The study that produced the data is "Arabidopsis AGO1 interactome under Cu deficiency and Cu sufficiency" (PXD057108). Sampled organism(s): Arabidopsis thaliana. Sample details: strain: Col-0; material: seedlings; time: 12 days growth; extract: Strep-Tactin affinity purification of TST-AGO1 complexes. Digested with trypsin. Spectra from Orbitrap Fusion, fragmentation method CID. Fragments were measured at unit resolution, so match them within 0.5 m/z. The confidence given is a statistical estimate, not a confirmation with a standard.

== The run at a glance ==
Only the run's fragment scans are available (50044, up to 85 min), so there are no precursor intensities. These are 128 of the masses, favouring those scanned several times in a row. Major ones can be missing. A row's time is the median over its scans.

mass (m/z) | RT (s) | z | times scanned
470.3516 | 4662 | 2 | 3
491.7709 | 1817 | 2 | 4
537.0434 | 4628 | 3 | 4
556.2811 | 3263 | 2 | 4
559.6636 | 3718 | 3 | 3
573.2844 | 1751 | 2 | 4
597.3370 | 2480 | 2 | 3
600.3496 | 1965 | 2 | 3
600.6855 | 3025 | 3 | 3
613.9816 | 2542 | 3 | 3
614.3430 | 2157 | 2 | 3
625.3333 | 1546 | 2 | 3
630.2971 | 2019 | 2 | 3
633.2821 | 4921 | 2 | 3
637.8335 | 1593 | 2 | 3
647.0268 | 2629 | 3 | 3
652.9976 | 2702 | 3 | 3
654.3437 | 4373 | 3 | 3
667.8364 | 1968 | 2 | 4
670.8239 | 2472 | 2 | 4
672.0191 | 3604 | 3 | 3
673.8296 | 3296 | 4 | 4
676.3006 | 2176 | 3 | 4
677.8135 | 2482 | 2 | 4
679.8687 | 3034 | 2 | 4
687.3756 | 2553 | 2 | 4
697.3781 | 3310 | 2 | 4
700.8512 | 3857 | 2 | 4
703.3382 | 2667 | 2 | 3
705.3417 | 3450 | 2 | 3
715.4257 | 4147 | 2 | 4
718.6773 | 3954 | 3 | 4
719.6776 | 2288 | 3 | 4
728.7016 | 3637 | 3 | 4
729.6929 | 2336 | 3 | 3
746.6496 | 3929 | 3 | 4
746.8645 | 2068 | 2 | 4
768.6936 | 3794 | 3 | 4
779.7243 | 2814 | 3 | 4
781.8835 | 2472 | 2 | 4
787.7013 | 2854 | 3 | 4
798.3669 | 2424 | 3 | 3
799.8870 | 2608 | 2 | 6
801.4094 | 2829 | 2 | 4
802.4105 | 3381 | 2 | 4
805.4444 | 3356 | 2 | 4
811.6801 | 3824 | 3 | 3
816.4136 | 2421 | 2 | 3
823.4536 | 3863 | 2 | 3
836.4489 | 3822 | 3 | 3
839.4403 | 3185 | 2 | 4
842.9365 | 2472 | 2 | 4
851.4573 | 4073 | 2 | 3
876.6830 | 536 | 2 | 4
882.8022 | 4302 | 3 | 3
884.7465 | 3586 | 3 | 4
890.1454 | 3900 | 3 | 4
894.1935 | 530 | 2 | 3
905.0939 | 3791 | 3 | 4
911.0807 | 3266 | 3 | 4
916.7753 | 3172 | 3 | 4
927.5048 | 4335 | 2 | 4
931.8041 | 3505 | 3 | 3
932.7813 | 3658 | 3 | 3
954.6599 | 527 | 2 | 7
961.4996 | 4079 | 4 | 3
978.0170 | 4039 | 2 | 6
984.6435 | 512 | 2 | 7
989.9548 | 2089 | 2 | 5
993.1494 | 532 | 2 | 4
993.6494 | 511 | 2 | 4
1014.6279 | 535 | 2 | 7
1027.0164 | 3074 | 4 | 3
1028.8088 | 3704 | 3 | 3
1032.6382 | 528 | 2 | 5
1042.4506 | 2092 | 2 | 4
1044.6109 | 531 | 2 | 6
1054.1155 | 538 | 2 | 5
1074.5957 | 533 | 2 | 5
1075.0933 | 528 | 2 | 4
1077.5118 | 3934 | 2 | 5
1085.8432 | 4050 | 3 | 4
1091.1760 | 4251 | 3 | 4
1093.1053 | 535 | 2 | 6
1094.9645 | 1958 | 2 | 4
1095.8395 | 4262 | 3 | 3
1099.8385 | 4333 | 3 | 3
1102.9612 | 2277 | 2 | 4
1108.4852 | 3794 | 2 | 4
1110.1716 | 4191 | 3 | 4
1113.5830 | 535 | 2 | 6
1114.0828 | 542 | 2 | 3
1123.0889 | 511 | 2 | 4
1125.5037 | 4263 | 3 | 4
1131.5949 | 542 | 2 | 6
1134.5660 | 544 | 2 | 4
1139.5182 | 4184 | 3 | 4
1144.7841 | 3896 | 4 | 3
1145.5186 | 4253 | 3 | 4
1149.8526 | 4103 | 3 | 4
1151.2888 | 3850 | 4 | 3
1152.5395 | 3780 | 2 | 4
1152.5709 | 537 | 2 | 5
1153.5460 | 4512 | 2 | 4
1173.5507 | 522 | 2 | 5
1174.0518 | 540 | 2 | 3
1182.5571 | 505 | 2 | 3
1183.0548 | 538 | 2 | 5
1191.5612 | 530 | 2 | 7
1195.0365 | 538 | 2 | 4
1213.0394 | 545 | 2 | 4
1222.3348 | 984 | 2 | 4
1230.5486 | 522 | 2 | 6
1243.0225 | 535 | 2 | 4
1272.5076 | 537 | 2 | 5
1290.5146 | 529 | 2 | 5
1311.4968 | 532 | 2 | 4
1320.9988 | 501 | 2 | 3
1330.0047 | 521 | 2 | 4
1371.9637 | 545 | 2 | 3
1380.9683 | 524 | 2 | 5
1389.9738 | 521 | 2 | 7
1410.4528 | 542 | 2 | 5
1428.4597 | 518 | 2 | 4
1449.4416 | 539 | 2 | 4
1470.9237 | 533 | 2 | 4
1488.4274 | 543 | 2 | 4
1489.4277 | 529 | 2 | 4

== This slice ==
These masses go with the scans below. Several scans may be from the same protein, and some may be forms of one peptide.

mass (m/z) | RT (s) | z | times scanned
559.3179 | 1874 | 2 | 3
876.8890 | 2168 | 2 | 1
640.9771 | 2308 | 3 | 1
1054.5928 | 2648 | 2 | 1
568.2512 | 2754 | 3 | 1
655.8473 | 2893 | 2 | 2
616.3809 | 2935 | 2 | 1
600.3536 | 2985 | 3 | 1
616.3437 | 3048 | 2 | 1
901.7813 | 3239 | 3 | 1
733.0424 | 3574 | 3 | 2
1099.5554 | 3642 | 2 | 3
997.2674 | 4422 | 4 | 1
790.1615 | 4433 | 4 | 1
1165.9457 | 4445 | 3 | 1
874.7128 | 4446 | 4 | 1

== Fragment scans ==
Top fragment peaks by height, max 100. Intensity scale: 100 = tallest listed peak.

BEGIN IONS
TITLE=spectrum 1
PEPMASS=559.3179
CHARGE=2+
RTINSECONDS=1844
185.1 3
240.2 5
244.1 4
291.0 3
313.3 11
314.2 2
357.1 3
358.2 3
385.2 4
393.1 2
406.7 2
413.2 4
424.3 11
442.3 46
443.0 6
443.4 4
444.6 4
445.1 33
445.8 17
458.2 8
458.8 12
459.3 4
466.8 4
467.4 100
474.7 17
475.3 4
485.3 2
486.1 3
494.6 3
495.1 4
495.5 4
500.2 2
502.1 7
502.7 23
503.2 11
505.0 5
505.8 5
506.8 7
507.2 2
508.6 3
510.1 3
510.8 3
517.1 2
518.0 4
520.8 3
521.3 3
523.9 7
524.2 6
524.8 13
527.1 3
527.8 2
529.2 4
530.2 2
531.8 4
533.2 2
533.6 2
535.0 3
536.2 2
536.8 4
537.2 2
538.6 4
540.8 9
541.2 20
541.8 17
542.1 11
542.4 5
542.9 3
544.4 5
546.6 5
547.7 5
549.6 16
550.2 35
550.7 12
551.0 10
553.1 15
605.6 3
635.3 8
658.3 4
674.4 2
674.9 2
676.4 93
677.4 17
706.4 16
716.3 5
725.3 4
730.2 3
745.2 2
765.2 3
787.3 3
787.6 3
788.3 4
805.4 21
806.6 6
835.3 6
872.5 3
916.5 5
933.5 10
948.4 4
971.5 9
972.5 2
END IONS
ID: LAKEPGEFVK
Confidence: firm, 99%
Protein: Biotin carboxylase, chloroplastic (CAC2, O04983)
Peak assignments: 185.1 is b2; 313.3 is b3; 424.3 is b4-H2O; 442.3 is b4; 458.2 is y8-H2O^2+; 467.4 is y8^2+; 521.3 is b5-H2O; 550.2 is p-H2O^2+; 676.4 is y6; 677.4 is y6 iso1; 805.4 is y7; 806.6 is y7 iso1; 872.5 is b8; 916.5 is y8-NH3; 933.5 is y8; 971.5 is b9; 972.5 is b9 iso1

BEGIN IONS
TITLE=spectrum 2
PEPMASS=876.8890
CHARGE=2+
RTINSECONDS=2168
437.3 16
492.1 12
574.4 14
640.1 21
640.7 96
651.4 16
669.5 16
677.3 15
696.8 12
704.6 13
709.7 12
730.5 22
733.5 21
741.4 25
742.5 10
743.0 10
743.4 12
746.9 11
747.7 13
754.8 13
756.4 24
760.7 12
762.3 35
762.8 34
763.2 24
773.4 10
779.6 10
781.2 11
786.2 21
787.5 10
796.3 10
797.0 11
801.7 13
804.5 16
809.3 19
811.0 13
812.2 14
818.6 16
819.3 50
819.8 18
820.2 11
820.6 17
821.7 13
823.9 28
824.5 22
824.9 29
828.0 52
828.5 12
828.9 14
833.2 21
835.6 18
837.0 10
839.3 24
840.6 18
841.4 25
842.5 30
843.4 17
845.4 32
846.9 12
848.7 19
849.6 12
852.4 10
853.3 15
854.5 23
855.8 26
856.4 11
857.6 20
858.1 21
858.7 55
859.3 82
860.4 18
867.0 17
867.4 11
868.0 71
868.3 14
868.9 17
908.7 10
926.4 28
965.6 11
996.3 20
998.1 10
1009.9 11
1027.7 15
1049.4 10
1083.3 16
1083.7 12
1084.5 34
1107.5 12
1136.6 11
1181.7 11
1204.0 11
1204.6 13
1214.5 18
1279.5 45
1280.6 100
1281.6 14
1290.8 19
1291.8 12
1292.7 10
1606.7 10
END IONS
ID: ELTEPVSNGDSSMEEK as its M+1 isotope
Confidence: tentative, 60%
Also possible: other, tentative, 40%
Protein: Peroxisomal ATPase PEX6 (PEX6, Q8RY16), if the peptide is right
Peak assignments: 640.7 is y12^2+; 651.4 is b6-H2O; 669.5 is b6; 756.4 is b7; 852.4 is b8-H2O; 867.4 is p-H2O^2+; 996.3 is y9; 1083.3 is y10; 1279.5 is y12

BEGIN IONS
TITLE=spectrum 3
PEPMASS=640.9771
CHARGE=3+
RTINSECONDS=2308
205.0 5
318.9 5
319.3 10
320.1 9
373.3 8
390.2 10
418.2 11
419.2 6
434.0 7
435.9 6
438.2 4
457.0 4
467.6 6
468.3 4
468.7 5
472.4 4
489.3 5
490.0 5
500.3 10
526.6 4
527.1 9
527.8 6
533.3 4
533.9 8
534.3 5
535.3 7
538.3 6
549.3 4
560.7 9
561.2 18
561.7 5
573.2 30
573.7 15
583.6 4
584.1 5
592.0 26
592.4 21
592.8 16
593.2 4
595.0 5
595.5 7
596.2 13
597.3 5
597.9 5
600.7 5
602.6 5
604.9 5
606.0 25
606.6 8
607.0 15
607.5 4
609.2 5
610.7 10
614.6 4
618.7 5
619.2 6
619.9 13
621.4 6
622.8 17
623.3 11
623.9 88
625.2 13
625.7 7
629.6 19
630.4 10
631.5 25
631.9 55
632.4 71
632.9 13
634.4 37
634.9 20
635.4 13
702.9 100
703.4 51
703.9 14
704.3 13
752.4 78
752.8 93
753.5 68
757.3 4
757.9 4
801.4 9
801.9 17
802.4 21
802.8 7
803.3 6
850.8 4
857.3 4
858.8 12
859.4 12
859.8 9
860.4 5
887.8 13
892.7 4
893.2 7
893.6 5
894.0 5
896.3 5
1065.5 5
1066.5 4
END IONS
ID: FGNVVHFGERDC[Carbamidomethyl]SIQR
Confidence: firm, 99%
Protein: Biotin carboxylase, chloroplastic (CAC2, O04983)
Peak assignments: 205.0 is b2; 319.3 is b3; 390.2 is a4 or y6^2+; 418.2 is b4; 500.3 is b5-NH3; 561.2 is y9^2+; 573.2 is y14^3+; 634.4 is y10^2+; 702.9 is y11^2+; 752.8 is y12^2+; 801.4 is b7; 802.4 is y13^2+; 859.4 is y14^2+; 887.8 is y15^2+

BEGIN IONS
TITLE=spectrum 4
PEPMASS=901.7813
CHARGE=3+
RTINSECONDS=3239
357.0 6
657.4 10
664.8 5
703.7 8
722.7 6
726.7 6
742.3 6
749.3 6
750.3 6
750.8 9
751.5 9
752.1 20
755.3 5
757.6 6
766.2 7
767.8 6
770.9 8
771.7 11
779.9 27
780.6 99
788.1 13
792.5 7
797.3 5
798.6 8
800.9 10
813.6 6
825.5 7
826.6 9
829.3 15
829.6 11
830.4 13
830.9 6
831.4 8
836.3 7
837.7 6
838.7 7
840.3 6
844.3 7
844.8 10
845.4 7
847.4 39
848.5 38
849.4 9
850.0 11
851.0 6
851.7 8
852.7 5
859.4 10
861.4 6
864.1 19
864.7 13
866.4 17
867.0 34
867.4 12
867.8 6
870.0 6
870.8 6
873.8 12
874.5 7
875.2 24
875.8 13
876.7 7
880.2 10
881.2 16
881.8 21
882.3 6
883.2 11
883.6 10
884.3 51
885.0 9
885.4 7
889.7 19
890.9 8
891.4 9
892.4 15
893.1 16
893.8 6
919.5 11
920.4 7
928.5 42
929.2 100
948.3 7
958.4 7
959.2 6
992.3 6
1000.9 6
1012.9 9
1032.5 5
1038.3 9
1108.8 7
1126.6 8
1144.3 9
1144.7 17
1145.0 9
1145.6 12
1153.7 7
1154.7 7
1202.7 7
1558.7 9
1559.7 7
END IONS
ID: ETM[Oxidation]KNAGVPTVPGSDGLLQSTEEAVR as its M+1 isotope
Confidence: tentative, 50%
Also possible: other, tentative, 50%
Protein: Biotin carboxylase, chloroplastic (CAC2, O04983), if the peptide is right
Peak assignments: 750.8 is b15^2+; 779.9 is y15^2+ or b16^2+; 829.6 is y16^2+; 847.4 is b8; 880.2 is y17^2+; 883.6 is b18-H2O^2+; 892.4 is b18^2+; 919.5 is y8; 920.4 is y8 iso1; 928.5 is y18^2+; 1032.5 is y9; 1126.6 is b11-H2O; 1144.7 is b11; 1202.7 is y11; 1558.7 is y15; 1559.7 is y15 iso1

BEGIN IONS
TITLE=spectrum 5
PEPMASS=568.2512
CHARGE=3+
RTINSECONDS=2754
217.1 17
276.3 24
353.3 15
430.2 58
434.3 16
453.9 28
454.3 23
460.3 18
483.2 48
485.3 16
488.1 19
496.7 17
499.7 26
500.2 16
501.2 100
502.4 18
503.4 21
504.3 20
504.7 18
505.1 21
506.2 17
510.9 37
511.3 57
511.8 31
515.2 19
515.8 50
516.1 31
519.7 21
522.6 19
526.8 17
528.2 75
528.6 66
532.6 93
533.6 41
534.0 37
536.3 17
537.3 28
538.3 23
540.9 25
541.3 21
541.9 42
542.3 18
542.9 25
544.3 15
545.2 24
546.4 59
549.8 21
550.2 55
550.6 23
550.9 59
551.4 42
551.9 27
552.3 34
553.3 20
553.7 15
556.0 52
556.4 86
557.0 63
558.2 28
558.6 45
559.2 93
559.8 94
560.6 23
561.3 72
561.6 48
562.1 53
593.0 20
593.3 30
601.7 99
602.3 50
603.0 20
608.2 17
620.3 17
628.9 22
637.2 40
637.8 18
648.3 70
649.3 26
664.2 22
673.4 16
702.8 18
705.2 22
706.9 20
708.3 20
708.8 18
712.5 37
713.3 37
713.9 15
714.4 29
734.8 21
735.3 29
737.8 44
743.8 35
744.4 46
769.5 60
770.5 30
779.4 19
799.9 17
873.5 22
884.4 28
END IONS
ID: SEAAAAFGNDGC[Carbamidomethyl]YLEK
Confidence: firm, 99%
Protein: Biotin carboxylase, chloroplastic (CAC2, O04983)
Peak assignments: 217.1 is b2; 276.3 is y2; 353.3 is b8^2+; 430.2 is b5; 499.7 is y8^2+; 501.2 is b6; 528.2 is y9^2+; 601.7 is y10^2+; 637.2 is y11^2+; 648.3 is b7; 649.3 is b7 iso1; 708.3 is y13^2+; 712.5 is y5; 743.8 is y14^2+; 769.5 is y6; 770.5 is y6 iso1; 884.4 is y7

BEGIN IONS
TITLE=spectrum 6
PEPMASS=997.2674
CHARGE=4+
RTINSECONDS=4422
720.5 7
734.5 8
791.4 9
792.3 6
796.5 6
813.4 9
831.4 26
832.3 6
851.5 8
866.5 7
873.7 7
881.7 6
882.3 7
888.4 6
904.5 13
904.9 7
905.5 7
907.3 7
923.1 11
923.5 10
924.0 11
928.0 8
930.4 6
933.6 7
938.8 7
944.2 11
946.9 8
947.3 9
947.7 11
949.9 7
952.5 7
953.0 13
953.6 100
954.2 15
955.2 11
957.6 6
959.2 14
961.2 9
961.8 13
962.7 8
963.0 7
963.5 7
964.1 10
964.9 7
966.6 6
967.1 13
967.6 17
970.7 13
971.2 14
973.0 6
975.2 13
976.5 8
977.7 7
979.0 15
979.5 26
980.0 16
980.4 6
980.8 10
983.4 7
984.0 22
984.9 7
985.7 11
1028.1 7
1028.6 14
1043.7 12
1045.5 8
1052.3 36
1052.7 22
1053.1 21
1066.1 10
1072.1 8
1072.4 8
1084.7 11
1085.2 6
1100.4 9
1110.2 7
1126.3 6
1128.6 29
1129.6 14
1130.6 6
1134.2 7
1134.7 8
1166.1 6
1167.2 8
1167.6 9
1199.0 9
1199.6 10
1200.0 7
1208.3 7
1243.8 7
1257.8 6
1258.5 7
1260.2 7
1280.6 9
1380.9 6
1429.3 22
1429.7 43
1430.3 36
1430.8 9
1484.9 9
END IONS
ID: ETMKNAGVPTVPGSDGLLQSTEEAVRVANEIGFPVMIK as its M+1 isotope
Confidence: good, 85%
Also possible: other, speculative, 15%
Protein: Biotin carboxylase, chloroplastic (CAC2, O04983)
Peak assignments: 734.5 is y6; 791.4 is y7; 813.4 is b8-H2O; 831.4 is b8; 832.3 is b8 iso1; 904.5 is y8; 953.6 is y27^3+; 1045.5 is y19^2+; 1052.3 is y30^3+; 1128.6 is b11; 1129.6 is b11 iso1; 1380.9 is y26^2+; 1429.7 is y27^2+

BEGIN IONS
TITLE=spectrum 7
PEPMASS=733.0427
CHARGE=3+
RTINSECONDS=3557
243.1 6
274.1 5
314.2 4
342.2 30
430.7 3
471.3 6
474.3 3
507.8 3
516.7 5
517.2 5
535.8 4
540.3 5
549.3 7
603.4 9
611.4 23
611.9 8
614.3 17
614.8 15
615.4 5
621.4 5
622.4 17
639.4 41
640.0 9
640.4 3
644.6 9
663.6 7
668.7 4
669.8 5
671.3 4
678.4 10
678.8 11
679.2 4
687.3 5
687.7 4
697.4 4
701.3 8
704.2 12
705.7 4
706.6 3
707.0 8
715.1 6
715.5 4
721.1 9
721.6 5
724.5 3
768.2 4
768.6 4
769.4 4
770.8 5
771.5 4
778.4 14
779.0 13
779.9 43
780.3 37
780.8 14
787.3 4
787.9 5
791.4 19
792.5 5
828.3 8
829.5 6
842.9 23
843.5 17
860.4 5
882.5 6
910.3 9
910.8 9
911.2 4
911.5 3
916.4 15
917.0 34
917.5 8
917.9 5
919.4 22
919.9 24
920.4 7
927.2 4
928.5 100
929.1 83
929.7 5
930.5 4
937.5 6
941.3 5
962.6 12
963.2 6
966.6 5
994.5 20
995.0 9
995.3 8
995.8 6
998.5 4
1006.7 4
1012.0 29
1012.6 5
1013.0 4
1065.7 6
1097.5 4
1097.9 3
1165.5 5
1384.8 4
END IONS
ID: NAGVPTVPGSDGLLQSTEEAVR
Confidence: firm, 99%
Protein: Biotin carboxylase, chloroplastic (CAC2, O04983)
Peak assignments: 243.1 is b3; 274.1 is y2; 342.2 is b4; 474.3 is y4; 540.3 is b6; 603.4 is y5; 611.4 is a7; 621.4 is b7-H2O; 622.4 is b7-NH3; 639.4 is b7; 640.0 is b14^2+; 704.2 is y6 or b15^2+; 779.9 is y15^2+; 791.4 is y7; 792.5 is y7 iso1; 829.5 is y16^2+; 919.4 is y8; 928.5 is y18^2+; 962.6 is b20^2+; 1006.7 is y20^2+; 1012.0 is b21^2+; 1165.5 is b13

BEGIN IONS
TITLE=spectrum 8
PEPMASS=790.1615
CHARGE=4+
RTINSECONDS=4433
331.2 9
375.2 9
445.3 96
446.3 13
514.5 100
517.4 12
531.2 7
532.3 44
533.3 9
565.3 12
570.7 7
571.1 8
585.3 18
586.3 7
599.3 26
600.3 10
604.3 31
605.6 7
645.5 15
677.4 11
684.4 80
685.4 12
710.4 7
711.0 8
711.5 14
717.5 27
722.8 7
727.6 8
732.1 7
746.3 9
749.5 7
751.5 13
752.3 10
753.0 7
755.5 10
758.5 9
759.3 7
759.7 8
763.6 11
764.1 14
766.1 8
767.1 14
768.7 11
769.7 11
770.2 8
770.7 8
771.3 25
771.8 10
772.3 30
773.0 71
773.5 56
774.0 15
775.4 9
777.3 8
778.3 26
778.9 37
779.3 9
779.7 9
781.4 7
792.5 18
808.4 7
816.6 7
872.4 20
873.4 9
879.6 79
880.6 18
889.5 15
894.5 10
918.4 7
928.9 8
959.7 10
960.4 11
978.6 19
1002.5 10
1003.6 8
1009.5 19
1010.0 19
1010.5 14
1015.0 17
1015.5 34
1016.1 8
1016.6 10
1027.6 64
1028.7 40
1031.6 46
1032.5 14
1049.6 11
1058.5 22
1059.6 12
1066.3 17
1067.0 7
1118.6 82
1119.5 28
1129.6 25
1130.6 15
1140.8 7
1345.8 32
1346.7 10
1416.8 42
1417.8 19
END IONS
ID: LADEAVC[Carbamidomethyl]IGEAPSNQSYLVIPNVLSAAISR
Confidence: firm, 99%
Protein: Biotin carboxylase, chloroplastic (CAC2, O04983)
Peak assignments: 375.2 is y3; 446.3 is y4; 514.5 is y10^2+; 517.4 is y5; 571.1 is y11^2+; 599.3 is b6; 600.3 is b6 iso1; 604.3 is y6; 717.5 is y7; 758.5 is y14^2+; 778.3 is b15^2+; 816.6 is y8; 872.4 is b8; 873.4 is b8 iso1; 894.5 is b17-H2O^2+; 1009.5 is b19^2+; 1015.5 is y19^2+; 1027.6 is y10; 1028.7 is y10 iso1; 1058.5 is b10; 1059.6 is b10 iso1; 1066.3 is b20^2+; 1129.6 is b11; 1130.6 is b11 iso1; 1140.8 is y11

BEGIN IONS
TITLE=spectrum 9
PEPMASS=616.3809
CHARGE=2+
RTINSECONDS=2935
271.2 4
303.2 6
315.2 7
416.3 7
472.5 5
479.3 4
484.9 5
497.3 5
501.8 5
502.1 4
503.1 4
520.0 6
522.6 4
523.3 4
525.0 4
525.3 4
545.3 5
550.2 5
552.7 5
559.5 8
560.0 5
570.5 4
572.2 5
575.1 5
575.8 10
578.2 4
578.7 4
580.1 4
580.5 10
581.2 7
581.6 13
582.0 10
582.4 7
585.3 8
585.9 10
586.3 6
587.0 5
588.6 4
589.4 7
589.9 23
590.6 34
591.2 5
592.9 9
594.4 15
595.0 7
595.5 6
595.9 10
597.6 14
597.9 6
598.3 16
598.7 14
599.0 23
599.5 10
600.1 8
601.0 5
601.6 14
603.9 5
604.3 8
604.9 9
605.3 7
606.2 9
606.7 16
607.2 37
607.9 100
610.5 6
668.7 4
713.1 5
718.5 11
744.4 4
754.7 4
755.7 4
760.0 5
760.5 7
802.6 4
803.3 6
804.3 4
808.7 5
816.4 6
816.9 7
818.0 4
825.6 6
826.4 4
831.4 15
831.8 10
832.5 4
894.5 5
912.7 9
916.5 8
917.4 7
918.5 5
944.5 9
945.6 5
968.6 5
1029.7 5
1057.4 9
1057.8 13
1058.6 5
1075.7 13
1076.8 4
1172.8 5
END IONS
ID: RYSPTILLLR
Confidence: good, 95%
Protein: Peroxisomal ATPase PEX6 (PEX6, Q8RY16)
Peak assignments: 303.2 is b2-NH3; 607.2 is p-H2O^2+; 610.5 is y5-NH3; 718.5 is b6; 825.6 is y7; 826.4 is y7 iso1; 831.4 is b7; 912.7 is y8; 944.5 is b8; 945.6 is b8 iso1; 1057.8 is b9; 1075.7 is y9; 1076.8 is y9 iso1

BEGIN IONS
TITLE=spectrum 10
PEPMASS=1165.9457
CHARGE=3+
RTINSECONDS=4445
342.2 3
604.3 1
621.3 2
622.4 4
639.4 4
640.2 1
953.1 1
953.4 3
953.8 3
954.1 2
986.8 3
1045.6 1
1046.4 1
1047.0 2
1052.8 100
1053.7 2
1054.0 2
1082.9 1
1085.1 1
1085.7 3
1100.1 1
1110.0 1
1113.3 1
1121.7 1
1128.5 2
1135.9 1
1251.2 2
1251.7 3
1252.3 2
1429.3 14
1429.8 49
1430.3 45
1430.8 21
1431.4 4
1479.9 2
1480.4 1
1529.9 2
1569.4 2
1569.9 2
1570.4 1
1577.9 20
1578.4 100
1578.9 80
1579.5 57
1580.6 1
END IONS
Against scan 7, this peptide measures about 1298.71 Da heavier. Recurring here: that scan's b4 and b7. Shifted by that mass, divided by the ion's charge: scan 7's y15^2+ to 1429.3 (y27^2+ here), y18^2+ to 1577.9 (y30^2+ here).
ID: NAGVPTVPGSDGLLQSTEEAVRVANEIGFPVMIK
Confidence: tentative, 60%
Also possible: other, tentative, 40%
Protein: Biotin carboxylase, chloroplastic (CAC2, O04983), if the peptide is right
Peak assignments: 342.2 is b4; 621.3 is b7-H2O; 622.4 is b7-NH3; 639.4 is b7; 953.8 is b20-H2O^2+; 1251.2 is y23^2+; 1429.3 is y27^2+; 1577.9 is y30^2+

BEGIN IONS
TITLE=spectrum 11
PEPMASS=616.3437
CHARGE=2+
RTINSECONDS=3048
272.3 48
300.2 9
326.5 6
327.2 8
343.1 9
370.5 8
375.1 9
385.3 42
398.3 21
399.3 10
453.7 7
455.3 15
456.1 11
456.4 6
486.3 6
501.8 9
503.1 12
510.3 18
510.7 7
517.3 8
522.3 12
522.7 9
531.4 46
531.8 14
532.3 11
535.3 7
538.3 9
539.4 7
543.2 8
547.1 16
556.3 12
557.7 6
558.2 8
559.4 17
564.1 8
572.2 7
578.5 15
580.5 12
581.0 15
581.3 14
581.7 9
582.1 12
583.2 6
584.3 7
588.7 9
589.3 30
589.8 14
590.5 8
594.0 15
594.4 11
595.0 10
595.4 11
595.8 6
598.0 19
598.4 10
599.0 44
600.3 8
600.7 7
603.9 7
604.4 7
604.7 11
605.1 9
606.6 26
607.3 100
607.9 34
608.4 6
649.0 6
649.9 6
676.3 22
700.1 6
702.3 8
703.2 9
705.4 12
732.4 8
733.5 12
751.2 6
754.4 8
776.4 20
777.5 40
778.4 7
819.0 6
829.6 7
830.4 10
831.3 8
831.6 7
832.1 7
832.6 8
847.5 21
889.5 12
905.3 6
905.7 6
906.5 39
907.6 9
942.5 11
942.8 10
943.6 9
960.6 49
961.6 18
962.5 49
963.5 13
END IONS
ID: GLVGQTSGFLPR
Confidence: firm, 99%
Protein: Peroxisomal ATPase PEX6 (PEX6, Q8RY16)
Peak assignments: 272.3 is y2; 327.2 is b4; 385.3 is y3; 455.3 is b5; 531.4 is y10^2+; 538.3 is b6-H2O; 556.3 is b6; 589.3 is y5; 607.3 is p-H2O^2+; 676.3 is y6; 777.5 is y7; 778.4 is y7 iso1; 830.4 is b9-NH3; 847.5 is b9; 905.7 is y8; 942.5 is b10-H2O; 960.6 is b10; 961.6 is b10 iso1; 962.5 is y9; 963.5 is y9 iso1

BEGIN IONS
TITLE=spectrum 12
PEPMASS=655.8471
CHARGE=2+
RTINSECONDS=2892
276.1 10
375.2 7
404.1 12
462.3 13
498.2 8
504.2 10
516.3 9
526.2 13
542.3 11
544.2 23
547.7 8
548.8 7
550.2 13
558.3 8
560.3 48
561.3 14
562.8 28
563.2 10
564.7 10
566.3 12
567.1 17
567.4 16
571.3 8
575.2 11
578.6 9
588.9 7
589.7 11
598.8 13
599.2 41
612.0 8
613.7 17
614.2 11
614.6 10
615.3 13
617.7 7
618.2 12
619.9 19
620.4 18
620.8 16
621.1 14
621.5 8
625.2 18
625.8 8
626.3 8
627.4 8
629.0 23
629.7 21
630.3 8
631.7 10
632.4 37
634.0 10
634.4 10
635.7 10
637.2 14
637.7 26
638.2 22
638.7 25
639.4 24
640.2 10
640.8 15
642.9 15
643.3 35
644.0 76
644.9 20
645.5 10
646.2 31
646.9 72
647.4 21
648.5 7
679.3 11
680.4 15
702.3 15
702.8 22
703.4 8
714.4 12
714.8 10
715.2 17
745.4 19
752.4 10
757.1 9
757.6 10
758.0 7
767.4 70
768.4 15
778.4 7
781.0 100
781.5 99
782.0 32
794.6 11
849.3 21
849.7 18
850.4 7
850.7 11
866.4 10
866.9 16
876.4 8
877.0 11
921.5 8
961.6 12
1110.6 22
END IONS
ID: LSEDVSLYSVAK
Confidence: firm, 99%
Protein: Peroxisomal ATPase PEX6 (PEX6, Q8RY16)
Peak assignments: 375.2 is y7-H2O^2+; 404.1 is y4; 516.3 is a5; 526.2 is b5-H2O; 544.2 is b5; 567.1 is y5; 599.2 is y11^2+; 646.9 is p-H2O^2+; 680.4 is y6; 767.4 is y7; 768.4 is y7 iso1; 866.4 is y8; 1110.6 is y10

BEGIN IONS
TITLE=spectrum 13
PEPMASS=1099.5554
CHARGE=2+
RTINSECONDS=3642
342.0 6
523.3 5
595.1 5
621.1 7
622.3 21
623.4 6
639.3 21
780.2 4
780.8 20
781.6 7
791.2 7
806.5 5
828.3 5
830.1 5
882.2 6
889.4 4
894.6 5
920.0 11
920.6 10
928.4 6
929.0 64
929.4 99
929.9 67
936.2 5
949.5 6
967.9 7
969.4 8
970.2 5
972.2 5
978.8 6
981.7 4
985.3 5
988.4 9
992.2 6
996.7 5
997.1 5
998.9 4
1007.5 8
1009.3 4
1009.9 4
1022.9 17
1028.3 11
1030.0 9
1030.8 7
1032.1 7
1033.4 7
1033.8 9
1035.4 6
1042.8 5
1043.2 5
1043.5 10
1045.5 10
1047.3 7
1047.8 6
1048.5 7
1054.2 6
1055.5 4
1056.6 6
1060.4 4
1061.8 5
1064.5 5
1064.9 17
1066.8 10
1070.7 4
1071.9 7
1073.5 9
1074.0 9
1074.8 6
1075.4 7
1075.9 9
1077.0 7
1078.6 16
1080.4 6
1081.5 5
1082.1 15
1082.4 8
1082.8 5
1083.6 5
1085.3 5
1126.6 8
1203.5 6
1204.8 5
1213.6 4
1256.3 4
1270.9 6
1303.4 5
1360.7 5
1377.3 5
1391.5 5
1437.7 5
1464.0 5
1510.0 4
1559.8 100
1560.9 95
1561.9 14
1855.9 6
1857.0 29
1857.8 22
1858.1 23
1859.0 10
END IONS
ID: NAGVPTVPGSDGLLQ[Deamidated]STEEAVR
Confidence: good, 85%
Also possible: other, speculative, 15%
Protein: Biotin carboxylase, chloroplastic (CAC2, O04983)
Peak assignments: 523.3 is b6-NH3; 622.3 is b7-NH3; 623.4 is b7-NH3 iso1; 639.3 is b7; 780.8 is y15^2+; 830.1 is y16^2+; 920.6 is y8; 929.4 is y18^2+; 1033.8 is y9 or y21-H2O^2+; 1042.8 is y21^2+; 1559.8 is y15; 1560.9 is y15 iso1; 1857.0 is y18

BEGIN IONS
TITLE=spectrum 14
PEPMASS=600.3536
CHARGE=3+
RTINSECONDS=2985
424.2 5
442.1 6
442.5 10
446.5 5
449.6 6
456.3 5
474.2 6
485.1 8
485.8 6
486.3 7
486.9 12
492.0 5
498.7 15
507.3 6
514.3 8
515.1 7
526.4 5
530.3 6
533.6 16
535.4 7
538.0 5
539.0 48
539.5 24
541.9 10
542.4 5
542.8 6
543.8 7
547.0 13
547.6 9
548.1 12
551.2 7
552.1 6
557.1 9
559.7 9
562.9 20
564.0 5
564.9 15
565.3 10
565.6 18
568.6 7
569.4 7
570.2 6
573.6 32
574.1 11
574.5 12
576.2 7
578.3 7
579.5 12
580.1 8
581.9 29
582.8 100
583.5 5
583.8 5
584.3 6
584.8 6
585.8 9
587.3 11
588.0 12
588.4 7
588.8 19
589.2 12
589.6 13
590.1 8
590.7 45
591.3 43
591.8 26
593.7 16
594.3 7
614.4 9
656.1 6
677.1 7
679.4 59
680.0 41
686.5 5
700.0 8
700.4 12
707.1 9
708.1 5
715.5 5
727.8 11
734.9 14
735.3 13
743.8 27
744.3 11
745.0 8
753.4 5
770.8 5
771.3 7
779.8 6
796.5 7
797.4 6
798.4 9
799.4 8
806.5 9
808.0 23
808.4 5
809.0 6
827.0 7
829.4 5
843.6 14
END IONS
ID: LAKEPGEFVKLLQQAK
Confidence: firm, 99%
Protein: Biotin carboxylase, chloroplastic (CAC2, O04983)
Peak assignments: 474.2 is y4; 587.3 is y5; 679.4 is y12^2+; 700.4 is y6; 808.0 is y14^2+; 843.6 is y15^2+

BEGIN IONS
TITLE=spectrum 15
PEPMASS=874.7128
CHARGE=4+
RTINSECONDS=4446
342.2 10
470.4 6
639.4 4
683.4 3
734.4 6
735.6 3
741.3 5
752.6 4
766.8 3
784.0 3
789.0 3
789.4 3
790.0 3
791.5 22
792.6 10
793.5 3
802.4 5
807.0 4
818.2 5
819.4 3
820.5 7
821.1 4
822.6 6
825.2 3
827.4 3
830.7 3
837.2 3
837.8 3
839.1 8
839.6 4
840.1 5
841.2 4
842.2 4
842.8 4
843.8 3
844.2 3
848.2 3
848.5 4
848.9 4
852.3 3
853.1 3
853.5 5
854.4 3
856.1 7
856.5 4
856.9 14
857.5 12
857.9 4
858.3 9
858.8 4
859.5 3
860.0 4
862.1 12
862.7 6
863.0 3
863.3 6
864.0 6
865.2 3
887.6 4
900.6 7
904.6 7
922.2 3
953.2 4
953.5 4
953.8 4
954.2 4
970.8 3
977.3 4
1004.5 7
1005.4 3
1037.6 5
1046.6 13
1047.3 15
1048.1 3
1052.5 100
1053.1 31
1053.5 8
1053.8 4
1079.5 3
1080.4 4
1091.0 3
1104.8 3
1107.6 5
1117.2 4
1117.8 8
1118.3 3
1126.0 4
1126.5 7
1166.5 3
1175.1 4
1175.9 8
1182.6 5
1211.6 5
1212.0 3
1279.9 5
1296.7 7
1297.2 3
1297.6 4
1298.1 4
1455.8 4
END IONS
ID: NAGVPTVPGSDGLLQSTEEAVRVANEIGFPVMIK
Confidence: good, 90%
Protein: Biotin carboxylase, chloroplastic (CAC2, O04983)
Peak assignments: 342.2 is b4; 639.4 is b7; 734.4 is y6; 735.6 is y6 iso1; 791.5 is y7; 792.6 is y7 iso1; 904.6 is y8; 1046.6 is y30-H2O^3+ or y30-NH3^3+; 1052.5 is b12; 1175.1 is b24^2+

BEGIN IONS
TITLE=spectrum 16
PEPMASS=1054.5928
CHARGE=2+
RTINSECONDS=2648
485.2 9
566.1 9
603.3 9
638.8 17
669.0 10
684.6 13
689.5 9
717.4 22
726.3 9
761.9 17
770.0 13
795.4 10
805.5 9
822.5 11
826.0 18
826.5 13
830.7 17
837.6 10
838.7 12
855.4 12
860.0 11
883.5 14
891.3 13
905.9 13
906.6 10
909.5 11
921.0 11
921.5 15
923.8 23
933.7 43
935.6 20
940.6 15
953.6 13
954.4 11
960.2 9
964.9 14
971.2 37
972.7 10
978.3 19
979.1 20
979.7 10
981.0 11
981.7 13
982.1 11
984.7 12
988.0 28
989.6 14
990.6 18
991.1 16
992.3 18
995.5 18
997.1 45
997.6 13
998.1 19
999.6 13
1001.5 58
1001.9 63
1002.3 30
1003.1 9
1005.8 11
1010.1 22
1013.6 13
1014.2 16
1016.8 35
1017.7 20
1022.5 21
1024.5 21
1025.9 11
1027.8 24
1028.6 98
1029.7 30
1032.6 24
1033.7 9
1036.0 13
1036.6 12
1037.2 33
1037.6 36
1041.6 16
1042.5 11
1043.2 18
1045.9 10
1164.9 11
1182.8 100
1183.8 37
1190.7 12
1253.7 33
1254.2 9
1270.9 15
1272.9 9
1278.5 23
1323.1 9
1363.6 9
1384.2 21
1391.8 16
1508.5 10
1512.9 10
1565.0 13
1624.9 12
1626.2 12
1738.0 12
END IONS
ID: NQKLLEEAPSPALTAELRK
Confidence: firm, 99%
Protein: Biotin carboxylase, chloroplastic (CAC2, O04983)
Peak assignments: 717.4 is y6; 726.3 is b6; 830.7 is y7; 855.4 is b7; 883.5 is y8-H2O; 909.5 is b8-NH3; 933.7 is y17^2+; 997.6 is y18^2+; 1182.8 is y11; 1183.8 is y11 iso1; 1190.7 is b11-NH3; 1253.7 is y12; 1278.5 is b12; 1391.8 is b13; 1624.9 is y15; 1738.0 is y16

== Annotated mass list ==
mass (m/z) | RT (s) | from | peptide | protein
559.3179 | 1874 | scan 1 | LAKEPGEFVK | CAC2
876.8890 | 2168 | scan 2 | ELTEPVSNGDSSMEEK as its M+1 isotope (uncertain) | PEX6, if the peptide is right
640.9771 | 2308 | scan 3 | FGNVVHFGERDC[Carbamidomethyl]SIQR | CAC2
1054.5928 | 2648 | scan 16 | NQKLLEEAPSPALTAELRK | CAC2
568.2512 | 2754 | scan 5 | SEAAAAFGNDGC[Carbamidomethyl]YLEK | CAC2
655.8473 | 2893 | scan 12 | LSEDVSLYSVAK | PEX6
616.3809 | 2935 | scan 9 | RYSPTILLLR | PEX6
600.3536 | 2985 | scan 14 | LAKEPGEFVKLLQQAK | CAC2
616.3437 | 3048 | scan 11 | GLVGQTSGFLPR | PEX6
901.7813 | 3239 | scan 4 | ETM[Oxidation]KNAGVPTVPGSDGLLQSTEEAVR as its M+1 isotope (uncertain) | CAC2, if the peptide is right
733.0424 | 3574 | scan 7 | NAGVPTVPGSDGLLQSTEEAVR | CAC2
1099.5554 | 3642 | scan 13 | NAGVPTVPGSDGLLQ[Deamidated]STEEAVR | CAC2
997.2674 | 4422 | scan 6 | ETMKNAGVPTVPGSDGLLQSTEEAVRVANEIGFPVMIK as its M+1 isotope | CAC2
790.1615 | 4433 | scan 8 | LADEAVC[Carbamidomethyl]IGEAPSNQSYLVIPNVLSAAISR | CAC2
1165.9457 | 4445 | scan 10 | NAGVPTVPGSDGLLQSTEEAVRVANEIGFPVMIK (uncertain) | CAC2, if the peptide is right
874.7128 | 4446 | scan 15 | NAGVPTVPGSDGLLQSTEEAVRVANEIGFPVMIK | CAC2

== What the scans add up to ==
- Scans 1, 3, 5, 6, 7, 8, 13, 14, 15 and 16: 9 peptides of Biotin carboxylase, chloroplastic (CAC2, O04983). These scans cover residues 116-145, 193-230, 242-273, 290-305 and 307-325 of its 537 residues. Scans 4 and 10 may belong here too.
- Scans 9, 11 and 12: 3 peptides of Peroxisomal ATPase PEX6 (PEX6, Q8RY16). These scans cover residues 434-443, 566-577 and 847-858 of its 941 residues. Scan 2 may belong here too.